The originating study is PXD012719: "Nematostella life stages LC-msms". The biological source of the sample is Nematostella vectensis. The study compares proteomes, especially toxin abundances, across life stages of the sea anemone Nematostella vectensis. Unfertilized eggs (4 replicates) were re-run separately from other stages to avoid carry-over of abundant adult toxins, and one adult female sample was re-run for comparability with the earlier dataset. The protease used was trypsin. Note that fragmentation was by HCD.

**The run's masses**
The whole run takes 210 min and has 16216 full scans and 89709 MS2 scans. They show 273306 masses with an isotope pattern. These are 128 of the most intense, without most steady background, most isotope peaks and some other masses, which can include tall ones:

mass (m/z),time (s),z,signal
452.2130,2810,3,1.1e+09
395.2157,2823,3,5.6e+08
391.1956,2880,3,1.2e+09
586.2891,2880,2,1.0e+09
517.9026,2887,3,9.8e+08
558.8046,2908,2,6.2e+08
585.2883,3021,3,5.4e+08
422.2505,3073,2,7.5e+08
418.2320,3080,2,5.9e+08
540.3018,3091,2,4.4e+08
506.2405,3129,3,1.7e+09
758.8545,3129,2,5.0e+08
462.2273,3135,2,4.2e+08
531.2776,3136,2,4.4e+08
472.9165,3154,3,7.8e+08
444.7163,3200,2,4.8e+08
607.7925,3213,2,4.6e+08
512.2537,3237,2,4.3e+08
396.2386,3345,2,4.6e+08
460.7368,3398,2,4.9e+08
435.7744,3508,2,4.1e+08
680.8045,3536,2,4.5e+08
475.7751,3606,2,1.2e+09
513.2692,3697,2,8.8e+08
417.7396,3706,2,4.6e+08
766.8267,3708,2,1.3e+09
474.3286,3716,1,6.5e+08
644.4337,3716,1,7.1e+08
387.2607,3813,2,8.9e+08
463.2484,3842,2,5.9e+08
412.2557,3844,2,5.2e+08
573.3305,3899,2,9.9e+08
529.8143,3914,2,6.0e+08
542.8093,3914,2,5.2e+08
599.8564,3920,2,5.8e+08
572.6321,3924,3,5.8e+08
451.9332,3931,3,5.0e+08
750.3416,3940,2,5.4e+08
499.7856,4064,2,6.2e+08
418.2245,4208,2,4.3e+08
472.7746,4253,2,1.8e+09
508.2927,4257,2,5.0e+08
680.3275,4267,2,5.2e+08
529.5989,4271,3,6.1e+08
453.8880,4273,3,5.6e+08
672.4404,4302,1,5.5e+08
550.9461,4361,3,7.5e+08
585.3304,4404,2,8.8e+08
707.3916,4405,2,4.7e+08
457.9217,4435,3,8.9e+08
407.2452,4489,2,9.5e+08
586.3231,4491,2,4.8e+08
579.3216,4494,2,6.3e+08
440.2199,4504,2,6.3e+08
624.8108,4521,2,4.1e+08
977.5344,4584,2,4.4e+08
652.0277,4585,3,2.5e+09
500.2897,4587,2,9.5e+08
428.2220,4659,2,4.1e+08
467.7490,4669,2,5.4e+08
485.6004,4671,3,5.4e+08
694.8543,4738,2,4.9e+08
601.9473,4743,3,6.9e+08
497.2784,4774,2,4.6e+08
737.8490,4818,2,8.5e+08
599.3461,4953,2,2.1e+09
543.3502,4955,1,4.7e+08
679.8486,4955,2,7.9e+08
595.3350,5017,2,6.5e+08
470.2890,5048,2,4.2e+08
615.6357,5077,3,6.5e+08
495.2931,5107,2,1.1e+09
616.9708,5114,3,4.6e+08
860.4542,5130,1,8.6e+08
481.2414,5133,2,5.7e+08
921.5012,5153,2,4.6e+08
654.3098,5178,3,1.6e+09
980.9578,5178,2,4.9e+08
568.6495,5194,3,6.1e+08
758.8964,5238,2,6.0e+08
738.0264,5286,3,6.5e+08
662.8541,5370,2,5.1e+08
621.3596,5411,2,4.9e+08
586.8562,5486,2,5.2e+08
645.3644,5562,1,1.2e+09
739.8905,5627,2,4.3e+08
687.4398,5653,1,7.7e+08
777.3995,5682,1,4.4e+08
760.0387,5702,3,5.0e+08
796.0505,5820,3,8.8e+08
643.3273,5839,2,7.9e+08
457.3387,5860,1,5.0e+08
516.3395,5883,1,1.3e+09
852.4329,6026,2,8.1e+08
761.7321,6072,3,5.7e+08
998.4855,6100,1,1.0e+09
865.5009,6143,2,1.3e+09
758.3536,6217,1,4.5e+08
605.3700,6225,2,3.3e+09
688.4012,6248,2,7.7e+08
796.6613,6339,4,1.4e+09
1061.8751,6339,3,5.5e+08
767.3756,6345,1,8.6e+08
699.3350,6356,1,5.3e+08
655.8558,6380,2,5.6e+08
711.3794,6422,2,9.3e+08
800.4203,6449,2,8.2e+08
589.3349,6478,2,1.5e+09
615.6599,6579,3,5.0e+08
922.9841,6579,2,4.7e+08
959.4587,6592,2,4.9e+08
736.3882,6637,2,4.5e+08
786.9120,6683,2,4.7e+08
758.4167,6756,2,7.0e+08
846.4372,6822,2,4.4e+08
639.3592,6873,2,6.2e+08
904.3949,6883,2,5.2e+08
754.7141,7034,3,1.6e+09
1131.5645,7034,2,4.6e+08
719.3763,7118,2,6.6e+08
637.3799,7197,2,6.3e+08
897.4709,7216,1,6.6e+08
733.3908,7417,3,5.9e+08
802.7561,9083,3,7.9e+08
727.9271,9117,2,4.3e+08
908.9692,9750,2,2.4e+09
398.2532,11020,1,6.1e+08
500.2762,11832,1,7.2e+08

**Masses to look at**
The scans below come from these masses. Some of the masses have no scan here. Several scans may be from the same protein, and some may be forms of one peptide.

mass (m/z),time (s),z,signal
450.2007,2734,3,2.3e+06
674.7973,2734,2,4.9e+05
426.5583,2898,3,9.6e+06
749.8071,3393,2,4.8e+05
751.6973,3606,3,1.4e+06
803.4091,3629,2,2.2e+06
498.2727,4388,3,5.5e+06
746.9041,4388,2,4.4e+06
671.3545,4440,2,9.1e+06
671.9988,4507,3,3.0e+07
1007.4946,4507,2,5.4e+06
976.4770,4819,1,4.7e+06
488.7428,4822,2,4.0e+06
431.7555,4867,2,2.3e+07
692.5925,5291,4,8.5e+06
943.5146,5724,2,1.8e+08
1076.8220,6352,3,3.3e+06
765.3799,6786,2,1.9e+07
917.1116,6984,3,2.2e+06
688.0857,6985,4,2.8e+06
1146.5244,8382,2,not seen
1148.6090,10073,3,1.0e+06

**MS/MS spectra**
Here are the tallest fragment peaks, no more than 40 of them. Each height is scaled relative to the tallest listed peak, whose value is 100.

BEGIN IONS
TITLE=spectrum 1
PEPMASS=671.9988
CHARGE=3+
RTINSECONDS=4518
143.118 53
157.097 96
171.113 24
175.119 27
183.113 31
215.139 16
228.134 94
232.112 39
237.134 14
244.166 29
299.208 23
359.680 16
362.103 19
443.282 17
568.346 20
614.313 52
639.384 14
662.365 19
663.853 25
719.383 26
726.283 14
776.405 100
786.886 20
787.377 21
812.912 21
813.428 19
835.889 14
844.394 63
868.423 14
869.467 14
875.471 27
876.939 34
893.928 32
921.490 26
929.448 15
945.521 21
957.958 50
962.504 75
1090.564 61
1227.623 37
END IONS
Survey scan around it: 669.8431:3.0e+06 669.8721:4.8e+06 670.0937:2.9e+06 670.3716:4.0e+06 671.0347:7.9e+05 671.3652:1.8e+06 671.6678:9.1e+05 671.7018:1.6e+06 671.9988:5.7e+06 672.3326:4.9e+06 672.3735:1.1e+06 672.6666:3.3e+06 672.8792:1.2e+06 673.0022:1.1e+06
Leading candidate: VGAVDMDVHQSVGGPYNIR (99%)
Protein: protein disulfide-isomerase (NEMVEDRAFT_v1g117546, A7SGL1)
Marked peaks: 776.41 [y7], 157.10 [b2], 228.13 [b3], 962.50 [y9], 844.39 [y15++], 1090.56 [y10], 143.12 [int(AV-CO)], 614.31 [y11++], 957.96 [y18++], 1227.62 [y11], 893.93 [y16++], 175.12 [y1], 875.47 [y8], 719.38 [y6], 663.85 [y12++], 171.11 [int(AV)], 786.89 [y14++], 362.10 [int(DMD)], 662.37 [y5], 929.45 [y17++], 237.13 [int(VH)], 835.89 [y15-NH3++]

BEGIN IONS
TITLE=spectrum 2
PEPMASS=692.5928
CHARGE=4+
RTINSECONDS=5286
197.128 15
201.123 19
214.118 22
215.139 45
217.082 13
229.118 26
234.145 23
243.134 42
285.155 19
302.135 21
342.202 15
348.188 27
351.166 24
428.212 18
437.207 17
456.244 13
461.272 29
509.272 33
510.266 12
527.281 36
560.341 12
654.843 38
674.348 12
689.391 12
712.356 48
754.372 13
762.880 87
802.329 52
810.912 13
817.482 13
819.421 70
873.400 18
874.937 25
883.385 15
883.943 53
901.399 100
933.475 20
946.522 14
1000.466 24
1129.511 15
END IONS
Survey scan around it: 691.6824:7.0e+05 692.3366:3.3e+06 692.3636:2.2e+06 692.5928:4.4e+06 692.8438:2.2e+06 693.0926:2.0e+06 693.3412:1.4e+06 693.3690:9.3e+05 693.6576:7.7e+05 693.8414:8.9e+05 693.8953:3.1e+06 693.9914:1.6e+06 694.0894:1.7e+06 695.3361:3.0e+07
Leading candidate: GGSGGNKEDVVELTDTNFEKEVLNSK picked at isotope +1 (99%)
Protein: protein disulfide-isomerase (NEMVEDRAFT_v1g117546, A7SGL1)
Marked peaks: 901.40 [b10], 762.88 [y13++], 819.42 [y14++], 883.94 [y15++], 802.33 [b9], 712.36 [y12++], 215.14 [int(LT)], 243.13 [int(EL)], 654.84 [y11++], 461.27 [y4], 348.19 [y3], 229.12 [int(VE)], 874.94 [y15-H2O++], 1000.47 [b11], 234.15 [y2], 933.48 [y16++], 201.12 [int(VE-CO)], 873.40 [a10], 1129.51 [b12], 883.39 [b10-H2O], 197.13 [int(LT-H2O)], 342.20 [int(VEL)], 946.52 [y8], 754.37 [y13-NH3++], 456.24 [int(EVLN)], 817.48 [y7], 810.91 [y14-NH3++], 217.08 [int(TD)], 560.34 [y5]

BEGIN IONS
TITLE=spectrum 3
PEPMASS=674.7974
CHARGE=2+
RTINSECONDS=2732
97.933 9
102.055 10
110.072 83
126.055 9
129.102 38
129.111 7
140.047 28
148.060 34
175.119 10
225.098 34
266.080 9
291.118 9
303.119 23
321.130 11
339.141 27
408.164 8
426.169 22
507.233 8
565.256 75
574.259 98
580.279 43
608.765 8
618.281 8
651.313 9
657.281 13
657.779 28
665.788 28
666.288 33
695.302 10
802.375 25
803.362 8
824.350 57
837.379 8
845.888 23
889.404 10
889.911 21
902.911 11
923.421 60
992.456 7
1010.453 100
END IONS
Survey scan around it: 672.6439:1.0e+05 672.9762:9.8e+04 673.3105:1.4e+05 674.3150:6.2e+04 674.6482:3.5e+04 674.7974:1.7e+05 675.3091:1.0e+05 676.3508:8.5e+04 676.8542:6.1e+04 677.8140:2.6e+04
Leading candidate: NSHSVEDYQGGR (99%)
Protein: protein disulfide-isomerase (NEMVEDRAFT_v1g117546, A7SGL1)
Marked peaks: 1010.45 [y9], 574.26 [y10++], 110.07 [imm(H)], 565.26 [y10-H2O++], 923.42 [y8], 824.35 [y7], 580.28 [y5], 225.10 [int(SH)], 666.29 [precursor-NH3++], 665.79 [precursor-H2O++], 339.14 [b3], 426.17 [b4], 321.13 [b3-H2O], 175.12 [y1], 102.06 [imm(E)], 695.30 [y6], 408.16 [b4-H2O], 608.77 [y11-H2O++], 507.23 [b5-H2O]

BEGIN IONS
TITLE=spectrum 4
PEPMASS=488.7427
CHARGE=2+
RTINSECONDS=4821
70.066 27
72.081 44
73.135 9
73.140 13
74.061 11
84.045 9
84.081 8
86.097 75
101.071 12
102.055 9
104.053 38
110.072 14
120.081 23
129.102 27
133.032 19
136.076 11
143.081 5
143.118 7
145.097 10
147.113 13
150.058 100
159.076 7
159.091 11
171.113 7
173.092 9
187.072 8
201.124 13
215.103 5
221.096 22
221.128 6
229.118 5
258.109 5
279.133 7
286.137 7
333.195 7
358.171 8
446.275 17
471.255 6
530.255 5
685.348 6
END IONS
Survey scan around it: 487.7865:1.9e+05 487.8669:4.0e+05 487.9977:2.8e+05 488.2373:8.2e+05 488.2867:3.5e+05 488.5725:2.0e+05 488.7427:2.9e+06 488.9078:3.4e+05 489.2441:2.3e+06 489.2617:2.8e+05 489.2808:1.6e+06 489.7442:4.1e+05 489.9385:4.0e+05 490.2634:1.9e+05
Leading candidate: TAQGIVDAAM (99%)
Protein: protein disulfide-isomerase (NEMVEDRAFT_v1g117546, A7SGL1)
Marked peaks: 150.06 [y1], 86.10 [imm(L/I)], 72.08 [imm(V)], 104.05 [imm(M)], 221.10 [y2], 101.07 [imm(Q)], 74.06 [a1], 145.10 [a2], 84.05 [imm(Q-NH3)], 173.09 [b2], 358.17 [b4], 187.07 [int(DA)], 286.14 [int(VDA)], 171.11 [int(GI)], 159.08 [int(DA-CO)], 143.12 [int(GI-CO)], 685.35 [b7], 471.26 [b5], 215.10 [int(VD)], 258.11 [int(DAA)], 143.08 [int(AA)]

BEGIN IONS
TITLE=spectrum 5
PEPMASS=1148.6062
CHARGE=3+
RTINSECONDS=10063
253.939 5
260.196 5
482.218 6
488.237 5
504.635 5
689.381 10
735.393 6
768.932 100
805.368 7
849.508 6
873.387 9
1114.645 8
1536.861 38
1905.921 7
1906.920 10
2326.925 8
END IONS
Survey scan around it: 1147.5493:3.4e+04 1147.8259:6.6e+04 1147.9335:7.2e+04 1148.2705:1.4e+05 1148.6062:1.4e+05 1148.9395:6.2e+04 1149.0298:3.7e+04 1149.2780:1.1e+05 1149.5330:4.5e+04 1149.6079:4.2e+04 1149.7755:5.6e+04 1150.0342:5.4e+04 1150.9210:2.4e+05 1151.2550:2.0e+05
Leading candidate: TASDIIQYALDKAADSIEPPEVIQAISNEVLK picked at isotope +2 (55%); alternatively other (45%)
Protein: protein disulfide-isomerase (NEMVEDRAFT_v1g117546, A7SGL1), if the peptide is right
Marked peaks: 768.93 [y14++], 1536.86 [y14], 689.38 [y6], 1114.65 [y10], 488.24 [b5], 260.20 [y2]

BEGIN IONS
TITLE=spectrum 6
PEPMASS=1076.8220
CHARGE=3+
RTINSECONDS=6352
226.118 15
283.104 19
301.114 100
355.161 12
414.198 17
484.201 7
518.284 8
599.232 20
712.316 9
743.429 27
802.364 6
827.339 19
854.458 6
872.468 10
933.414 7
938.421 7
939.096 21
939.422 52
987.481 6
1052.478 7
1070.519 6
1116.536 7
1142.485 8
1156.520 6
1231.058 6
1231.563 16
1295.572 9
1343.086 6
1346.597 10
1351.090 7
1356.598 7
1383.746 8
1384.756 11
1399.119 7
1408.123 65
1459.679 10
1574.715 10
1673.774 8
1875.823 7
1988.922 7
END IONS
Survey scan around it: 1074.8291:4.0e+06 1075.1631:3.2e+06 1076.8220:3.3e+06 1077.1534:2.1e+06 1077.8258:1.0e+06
Leading candidate: DGQLPQEEDIDLSDVDLDDEDEPKKEEL (99%)
Protein: protein disulfide-isomerase (NEMVEDRAFT_v1g117546, A7SGL1)
Marked peaks: 301.11 [b3], 1408.12 [y24++], 743.43 [y6], 599.23 [int(PQEED)], 283.10 [b3-H2O], 414.20 [b4], 1231.56 [y10], 226.12 [int(PQ)], 355.16 [int(PQE)], 1346.60 [y11], 872.47 [y7], 1574.72 [y13], 1459.68 [y12], 712.32 [int(PQEEDI)], 1295.57 [y22++], 1673.77 [y14], 518.28 [y4], 1351.09 [y23-NH3++], 1399.12 [y24-H2O++], 1116.54 [y9], 484.20 [int(PQEE)], 938.42 [y16++], 1052.48 [y18++], 1988.92 [y17], 1875.82 [y16], 1231.06 [y21++], 854.46 [y7-H2O], 987.48 [y8]

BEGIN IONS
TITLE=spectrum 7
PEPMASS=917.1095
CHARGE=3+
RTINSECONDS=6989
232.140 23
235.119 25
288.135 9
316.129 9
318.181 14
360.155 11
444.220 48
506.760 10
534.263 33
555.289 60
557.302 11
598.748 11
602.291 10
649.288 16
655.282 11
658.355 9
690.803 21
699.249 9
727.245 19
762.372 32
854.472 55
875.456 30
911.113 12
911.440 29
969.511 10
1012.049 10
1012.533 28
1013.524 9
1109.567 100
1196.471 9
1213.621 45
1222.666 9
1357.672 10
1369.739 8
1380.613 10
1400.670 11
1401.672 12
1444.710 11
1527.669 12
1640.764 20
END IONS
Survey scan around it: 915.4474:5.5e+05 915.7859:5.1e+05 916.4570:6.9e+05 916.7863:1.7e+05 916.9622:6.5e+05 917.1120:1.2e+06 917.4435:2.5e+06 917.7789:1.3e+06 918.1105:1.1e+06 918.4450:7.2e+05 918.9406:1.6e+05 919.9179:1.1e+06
Leading candidate: EGC[+57.0215]NEHPIC[+57.0215]VIAFLPHILDSGASGR (99%)
Protein: protein disulfide-isomerase (NEMVEDRAFT_v1g117546, A7SGL1)
Marked peaks: 1109.57 [y11], 555.29 [y11++], 534.26 [y6], 762.37 [y8], 875.46 [y9], 911.44 [precursor-NH3+++], 1012.53 [y10], 235.12 [int(HP)], 232.14 [y2], 690.80 [b12++], 1640.76 [b14], 727.25 [b6], 649.29 [y7], 911.11 [precursor-H2O+++], 1527.67 [b13], 655.28 [b11++], 598.75 [b10++], 1380.61 [b12], 506.76 [y10++], 1012.05 [y19++], 1222.67 [y12], 699.25 [a6], 1196.47 [b10], 1369.74 [y13]

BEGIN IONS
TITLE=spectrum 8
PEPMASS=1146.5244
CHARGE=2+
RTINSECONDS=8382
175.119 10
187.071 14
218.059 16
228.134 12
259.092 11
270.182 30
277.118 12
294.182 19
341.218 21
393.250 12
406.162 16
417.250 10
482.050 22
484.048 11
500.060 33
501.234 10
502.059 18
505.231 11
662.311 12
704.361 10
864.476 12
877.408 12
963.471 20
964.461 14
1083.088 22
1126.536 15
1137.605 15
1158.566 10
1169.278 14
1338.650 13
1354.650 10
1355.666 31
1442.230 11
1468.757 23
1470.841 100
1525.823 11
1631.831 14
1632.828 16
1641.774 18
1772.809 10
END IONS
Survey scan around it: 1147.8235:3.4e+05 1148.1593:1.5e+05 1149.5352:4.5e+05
Leading candidate: EEFLMSAEDLYSTLTEEQR picked at isotope +1 (99%)
Protein: Activator of Hsp90 ATPase AHSA1-like N-terminal domain-containing protein (NEMVEDRAFT_v1g118846, A7SHS1)
Marked peaks: 963.47 [y8], 1641.77 [y14], 406.16 [b3], 1126.54 [y9], 662.31 [y5], 259.09 [b2], 501.23 [b4-H2O], 175.12 [y1], 1772.81 [y15], 1354.65 [y11]

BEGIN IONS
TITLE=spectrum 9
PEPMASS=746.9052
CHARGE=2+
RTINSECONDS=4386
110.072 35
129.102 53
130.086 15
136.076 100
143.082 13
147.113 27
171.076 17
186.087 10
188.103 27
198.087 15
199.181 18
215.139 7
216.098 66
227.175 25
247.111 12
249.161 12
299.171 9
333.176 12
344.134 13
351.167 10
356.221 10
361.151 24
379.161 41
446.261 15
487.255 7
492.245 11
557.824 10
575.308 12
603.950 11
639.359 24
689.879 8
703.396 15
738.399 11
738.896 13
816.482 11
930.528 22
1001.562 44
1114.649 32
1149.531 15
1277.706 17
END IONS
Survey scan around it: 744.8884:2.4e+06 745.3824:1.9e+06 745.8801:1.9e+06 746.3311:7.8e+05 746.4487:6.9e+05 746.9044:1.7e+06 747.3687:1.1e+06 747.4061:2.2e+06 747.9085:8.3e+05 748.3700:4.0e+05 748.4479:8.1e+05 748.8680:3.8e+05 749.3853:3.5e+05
Leading candidate: NTYLANLKELGEK (99%)
Protein: protein disulfide-isomerase (NEMVEDRAFT_v1g117546, A7SGL1)
Marked peaks: 136.08 [imm(Y)], 216.10 [b2], 129.10 [y1-H2O], 1001.56 [y9], 379.16 [b3], 1114.65 [y10], 188.10 [a2], 147.11 [y1], 361.15 [b3-H2O], 639.36 [y11++], 930.53 [y8], 1277.71 [y11], 703.40 [y6], 198.09 [b2-H2O], 130.09 [y1-NH3], 446.26 [y4], 575.31 [y5], 333.18 [y3], 816.48 [y7], 492.25 [b4], 351.17 [a3], 557.82 [y10++], 186.09 [int(AN)], 299.17 [int(LAN)], 689.88 [y12++]

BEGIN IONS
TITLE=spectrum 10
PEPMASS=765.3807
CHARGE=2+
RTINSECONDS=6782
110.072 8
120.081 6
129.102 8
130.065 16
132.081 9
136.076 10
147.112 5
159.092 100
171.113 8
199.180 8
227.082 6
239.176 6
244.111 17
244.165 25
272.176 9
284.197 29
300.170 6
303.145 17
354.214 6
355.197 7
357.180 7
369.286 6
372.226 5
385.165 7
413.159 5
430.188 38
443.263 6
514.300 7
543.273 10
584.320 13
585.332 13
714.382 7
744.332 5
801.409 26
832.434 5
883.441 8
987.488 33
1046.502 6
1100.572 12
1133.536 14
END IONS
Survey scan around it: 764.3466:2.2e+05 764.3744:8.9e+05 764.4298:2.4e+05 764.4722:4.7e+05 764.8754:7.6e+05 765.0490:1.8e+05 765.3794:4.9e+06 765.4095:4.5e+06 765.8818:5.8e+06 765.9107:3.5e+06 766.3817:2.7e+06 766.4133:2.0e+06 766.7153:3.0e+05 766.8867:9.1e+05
Leading candidate: WGWLWSEAAAQPK (99%)
Protein: protein disulfide-isomerase (NEMVEDRAFT_v1g117546, A7SGL1)
Marked peaks: 159.09 [imm(W)], 430.19 [b3], 987.49 [y9], 801.41 [y8], 244.17 [y2], 244.11 [b2], 585.33 [y6], 1100.57 [y10], 543.27 [b4], 272.18 [int(WL-CO)], 129.10 [y1-H2O], 355.20 [y3-NH3], 714.38 [y7], 514.30 [y5], 354.21 [y3-H2O], 443.26 [y4], 300.17 [int(WL)], 372.23 [y3], 147.11 [y1]

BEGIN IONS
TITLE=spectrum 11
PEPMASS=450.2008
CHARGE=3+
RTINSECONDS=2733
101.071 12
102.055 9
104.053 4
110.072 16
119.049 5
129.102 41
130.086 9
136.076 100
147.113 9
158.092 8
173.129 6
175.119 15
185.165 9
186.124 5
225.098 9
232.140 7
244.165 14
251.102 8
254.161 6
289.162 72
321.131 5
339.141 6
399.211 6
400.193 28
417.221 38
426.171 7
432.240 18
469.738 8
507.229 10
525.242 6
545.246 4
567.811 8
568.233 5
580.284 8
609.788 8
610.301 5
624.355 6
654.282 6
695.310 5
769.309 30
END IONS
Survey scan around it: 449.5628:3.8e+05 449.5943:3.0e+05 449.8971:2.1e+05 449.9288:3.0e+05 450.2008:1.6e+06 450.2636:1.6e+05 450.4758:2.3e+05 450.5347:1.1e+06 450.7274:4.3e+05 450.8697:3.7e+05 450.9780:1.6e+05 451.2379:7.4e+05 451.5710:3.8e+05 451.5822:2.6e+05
The same neutral mass as scan 3, in a different charge state and at about the same time. Shared peaks include that scan's b3, b4, y1, y5 and y6.
Leading candidate: NSHSVEDYQGGR (99%)
Protein: protein disulfide-isomerase (NEMVEDRAFT_v1g117546, A7SGL1)
Marked peaks: 136.08 [imm(Y)], 289.16 [y3], 417.22 [y4], 769.31 [b7], 400.19 [y4-NH3], 110.07 [imm(H)], 175.12 [y1], 101.07 [imm(Q)], 507.23 [b5-H2O], 102.06 [imm(E)], 225.10 [int(SH)], 580.28 [y5], 158.09 [y1-NH3], 426.17 [b4], 232.14 [y2], 525.24 [b5], 339.14 [b3], 399.21 [y4-H2O], 654.28 [b6], 321.13 [b3-H2O], 695.31 [y6]

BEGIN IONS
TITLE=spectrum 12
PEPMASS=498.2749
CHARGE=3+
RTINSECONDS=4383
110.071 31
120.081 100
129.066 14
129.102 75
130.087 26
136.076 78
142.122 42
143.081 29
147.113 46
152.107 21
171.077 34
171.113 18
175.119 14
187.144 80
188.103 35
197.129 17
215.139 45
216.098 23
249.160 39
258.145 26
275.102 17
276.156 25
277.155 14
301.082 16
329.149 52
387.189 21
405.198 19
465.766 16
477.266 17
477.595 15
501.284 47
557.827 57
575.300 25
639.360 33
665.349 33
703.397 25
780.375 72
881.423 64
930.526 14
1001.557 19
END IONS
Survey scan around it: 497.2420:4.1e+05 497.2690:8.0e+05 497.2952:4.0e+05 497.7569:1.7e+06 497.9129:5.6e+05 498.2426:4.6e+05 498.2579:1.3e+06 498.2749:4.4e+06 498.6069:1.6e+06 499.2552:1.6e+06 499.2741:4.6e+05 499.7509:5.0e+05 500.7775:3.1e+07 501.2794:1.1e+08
The same neutral mass as scan 9, in a different charge state and at about the same time. Recurring here: scan 9's b2, y1, y5, y6, y8, y9, y10++ and y11++.
Leading candidate: NTYLANLKELGEK (90%)
Protein: protein disulfide-isomerase (NEMVEDRAFT_v1g117546, A7SGL1)
Marked peaks: 136.08 [imm(Y)], 129.10 [y1-H2O], 557.83 [y10++], 501.28 [y9++], 147.11 [y1], 188.10 [a2], 639.36 [y11++], 130.09 [y1-NH3], 258.15 [y2-H2O], 276.16 [y2], 575.30 [y5], 703.40 [y6], 216.10 [b2], 1001.56 [y9], 465.77 [y8++], 930.53 [y8]

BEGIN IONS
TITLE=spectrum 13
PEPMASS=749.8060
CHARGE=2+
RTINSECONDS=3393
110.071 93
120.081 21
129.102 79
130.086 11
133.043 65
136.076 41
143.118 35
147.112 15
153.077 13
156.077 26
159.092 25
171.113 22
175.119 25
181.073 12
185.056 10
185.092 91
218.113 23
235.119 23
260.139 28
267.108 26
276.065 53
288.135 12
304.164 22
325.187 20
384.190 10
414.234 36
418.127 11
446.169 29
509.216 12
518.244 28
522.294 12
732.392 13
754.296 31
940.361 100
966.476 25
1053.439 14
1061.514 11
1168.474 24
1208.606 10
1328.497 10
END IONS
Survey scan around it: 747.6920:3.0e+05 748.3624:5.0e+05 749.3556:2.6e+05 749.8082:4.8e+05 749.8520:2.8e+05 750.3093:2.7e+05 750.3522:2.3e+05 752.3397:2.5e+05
Leading candidate: AVC[+57.0215]DIGENMSC[+57.0215]SR (99%)
Protein: vitamin-K-epoxide reductase (warfarin-sensitive) (NEMVEDRAFT_v1g97343, A7RY76)
Marked peaks: 940.36 [y8], 133.04 [imm(C(cam))], 143.12 [a2], 754.30 [y6], 446.17 [b4], 175.12 [y1], 1168.47 [y10], 171.11 [b2], 1053.44 [y9], 509.22 [y4], 1328.50 [y11]

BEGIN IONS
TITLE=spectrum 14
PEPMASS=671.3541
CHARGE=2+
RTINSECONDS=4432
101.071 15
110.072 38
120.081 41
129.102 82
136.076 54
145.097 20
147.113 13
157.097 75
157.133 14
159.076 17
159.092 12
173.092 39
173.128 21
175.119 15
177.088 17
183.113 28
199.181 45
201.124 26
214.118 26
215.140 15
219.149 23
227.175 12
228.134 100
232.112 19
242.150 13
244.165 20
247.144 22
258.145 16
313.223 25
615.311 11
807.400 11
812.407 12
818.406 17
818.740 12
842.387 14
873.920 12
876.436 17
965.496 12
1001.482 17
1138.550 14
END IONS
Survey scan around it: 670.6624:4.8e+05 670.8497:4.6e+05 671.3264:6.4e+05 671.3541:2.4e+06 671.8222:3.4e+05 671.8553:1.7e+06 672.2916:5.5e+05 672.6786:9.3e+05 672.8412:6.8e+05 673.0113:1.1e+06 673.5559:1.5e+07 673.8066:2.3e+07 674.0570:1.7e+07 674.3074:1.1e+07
Leading candidate: VGALDATVHTVTAS (80%); alternatively other (20%)
Protein: protein disulfide-isomerase (NEMVEDRAFT_v1g117546, A7SGL1), if the peptide is right
Marked peaks: 228.13 [b3], 129.10 [a2], 157.10 [b2], 110.07 [imm(H)], 177.09 [y2], 1001.48 [y10], 159.08 [y2-H2O], 242.15 [int(GAL)], 965.50 [b10], 615.31 [y6]

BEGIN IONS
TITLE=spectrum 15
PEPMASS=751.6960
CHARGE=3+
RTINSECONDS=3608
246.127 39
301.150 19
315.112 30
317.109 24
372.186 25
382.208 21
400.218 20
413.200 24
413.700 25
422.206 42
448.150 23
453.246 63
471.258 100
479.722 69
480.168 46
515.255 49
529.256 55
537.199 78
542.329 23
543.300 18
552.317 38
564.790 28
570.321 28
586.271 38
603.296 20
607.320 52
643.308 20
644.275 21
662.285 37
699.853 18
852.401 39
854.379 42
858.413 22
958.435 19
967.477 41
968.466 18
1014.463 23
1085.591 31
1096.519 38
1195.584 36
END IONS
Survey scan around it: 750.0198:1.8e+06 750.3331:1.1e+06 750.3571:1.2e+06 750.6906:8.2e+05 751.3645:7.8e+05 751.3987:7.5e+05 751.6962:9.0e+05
Leading candidate: RGGSGGNKEDVVELTDTNFEK picked at isotope +1 (90%)
Protein: protein disulfide-isomerase (NEMVEDRAFT_v1g117546, A7SGL1)
Marked peaks: 479.72 [b10++], 529.26 [b11++], 422.21 [b9++], 967.48 [y8], 1096.52 [y9], 586.27 [b7], 1195.58 [y10], 372.19 [int(NKE)], 413.70 [b9-H2O++ isotope], 413.20 [b9-H2O++], 858.41 [b17++], 643.31 [b13++], 958.44 [b10], 699.85 [b14++]

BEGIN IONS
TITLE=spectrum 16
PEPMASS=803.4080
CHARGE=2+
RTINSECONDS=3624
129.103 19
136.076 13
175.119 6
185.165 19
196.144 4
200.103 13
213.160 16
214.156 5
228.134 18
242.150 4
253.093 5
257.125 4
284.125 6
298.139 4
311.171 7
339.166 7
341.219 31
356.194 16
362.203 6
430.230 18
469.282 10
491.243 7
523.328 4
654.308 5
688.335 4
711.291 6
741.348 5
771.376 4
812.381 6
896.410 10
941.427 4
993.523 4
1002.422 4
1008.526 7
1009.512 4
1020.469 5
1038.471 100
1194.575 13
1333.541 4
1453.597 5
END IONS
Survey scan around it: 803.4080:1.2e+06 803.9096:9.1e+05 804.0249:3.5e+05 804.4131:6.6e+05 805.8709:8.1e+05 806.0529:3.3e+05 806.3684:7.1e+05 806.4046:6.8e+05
Leading candidate: LVQAGVPEASYENTK (99%)
Protein: Activator of Hsp90 ATPase AHSA1-like N-terminal domain-containing protein (NEMVEDRAFT_v1g118846, A7SHS1)
Marked peaks: 1038.47 [y9], 341.22 [b3], 129.10 [y1-H2O], 185.17 [a2], 228.13 [int(VQ)], 356.19 [int(VQAG)], 213.16 [b2], 136.08 [imm(Y)], 1194.58 [y11], 200.10 [int(QA)], 469.28 [b5], 491.24 [y4], 362.20 [y3], 812.38 [y7], 654.31 [y5], 741.35 [y6], 1020.47 [y9-H2O], 257.13 [int(QAG)], 688.34 [y13-H2O++], 941.43 [y8], 298.14 [int(PEA)]

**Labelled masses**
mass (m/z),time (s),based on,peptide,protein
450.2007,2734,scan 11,NSHSVEDYQGGR,protein disulfide-isomerase (A7SGL1)
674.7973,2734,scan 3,NSHSVEDYQGGR,protein disulfide-isomerase (A7SGL1)
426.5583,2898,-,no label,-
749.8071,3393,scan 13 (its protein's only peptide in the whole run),AVC[+57.0215]DIGENMSC[+57.0215]SR,vitamin-K-epoxide reductase (warfarin-sensitive) (A7RY76) (rests on one peptide)
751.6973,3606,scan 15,RGGSGGNKEDVVELTDTNFEK picked at isotope +1,protein disulfide-isomerase (A7SGL1)
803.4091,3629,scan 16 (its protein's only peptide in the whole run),LVQAGVPEASYENTK,Activator of Hsp90 ATPase AHSA1-like N-terminal domain-containing protein (A7SHS1) (rests on one peptide)
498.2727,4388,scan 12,NTYLANLKELGEK,protein disulfide-isomerase (A7SGL1)
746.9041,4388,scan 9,NTYLANLKELGEK,protein disulfide-isomerase (A7SGL1)
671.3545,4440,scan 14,VGALDATVHTVTAS (uncertain),"protein disulfide-isomerase (A7SGL1), if the peptide is right"
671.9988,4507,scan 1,VGAVDMDVHQSVGGPYNIR,protein disulfide-isomerase (A7SGL1)
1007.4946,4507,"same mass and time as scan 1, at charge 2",VGAVDMDVHQSVGGPYNIR,protein disulfide-isomerase (A7SGL1)
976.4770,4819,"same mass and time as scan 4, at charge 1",TAQGIVDAAM,protein disulfide-isomerase (A7SGL1)
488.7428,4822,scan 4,TAQGIVDAAM,protein disulfide-isomerase (A7SGL1)
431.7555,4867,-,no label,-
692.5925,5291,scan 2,GGSGGNKEDVVELTDTNFEKEVLNSK picked at isotope +1,protein disulfide-isomerase (A7SGL1)
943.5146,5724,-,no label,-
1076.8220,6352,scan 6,DGQLPQEEDIDLSDVDLDDEDEPKKEEL,protein disulfide-isomerase (A7SGL1)
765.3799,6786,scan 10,WGWLWSEAAAQPK,protein disulfide-isomerase (A7SGL1)
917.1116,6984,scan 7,EGC[+57.0215]NEHPIC[+57.0215]VIAFLPHILDSGASGR,protein disulfide-isomerase (A7SGL1)
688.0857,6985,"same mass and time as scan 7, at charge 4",EGC[+57.0215]NEHPIC[+57.0215]VIAFLPHILDSGASGR,protein disulfide-isomerase (A7SGL1)
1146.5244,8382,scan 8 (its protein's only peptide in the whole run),EEFLMSAEDLYSTLTEEQR picked at isotope +1,Activator of Hsp90 ATPase AHSA1-like N-terminal domain-containing protein (A7SHS1) (rests on one peptide)
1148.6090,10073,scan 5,TASDIIQYALDKAADSIEPPEVIQAISNEVLK picked at isotope +2 (uncertain),"protein disulfide-isomerase (A7SGL1), if the peptide is right"

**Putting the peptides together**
- Scans 1, 2, 3, 4, 6, 7, 9, 10, 11, 12 and 15: 9 peptides of protein disulfide-isomerase (NEMVEDRAFT_v1g117546, A7SGL1). These scans cover residues 65-83, 106-115, 140-166, 233-244, 277-314, 320-332 and 404-431 of its 431 residues. Scans 5 and 14 may belong here too.
- Scans 8 and 16: 2 peptides of Activator of Hsp90 ATPase AHSA1-like N-terminal domain-containing protein (NEMVEDRAFT_v1g118846, A7SHS1). These scans cover residues 213-231 and 302-316 of its 338 residues.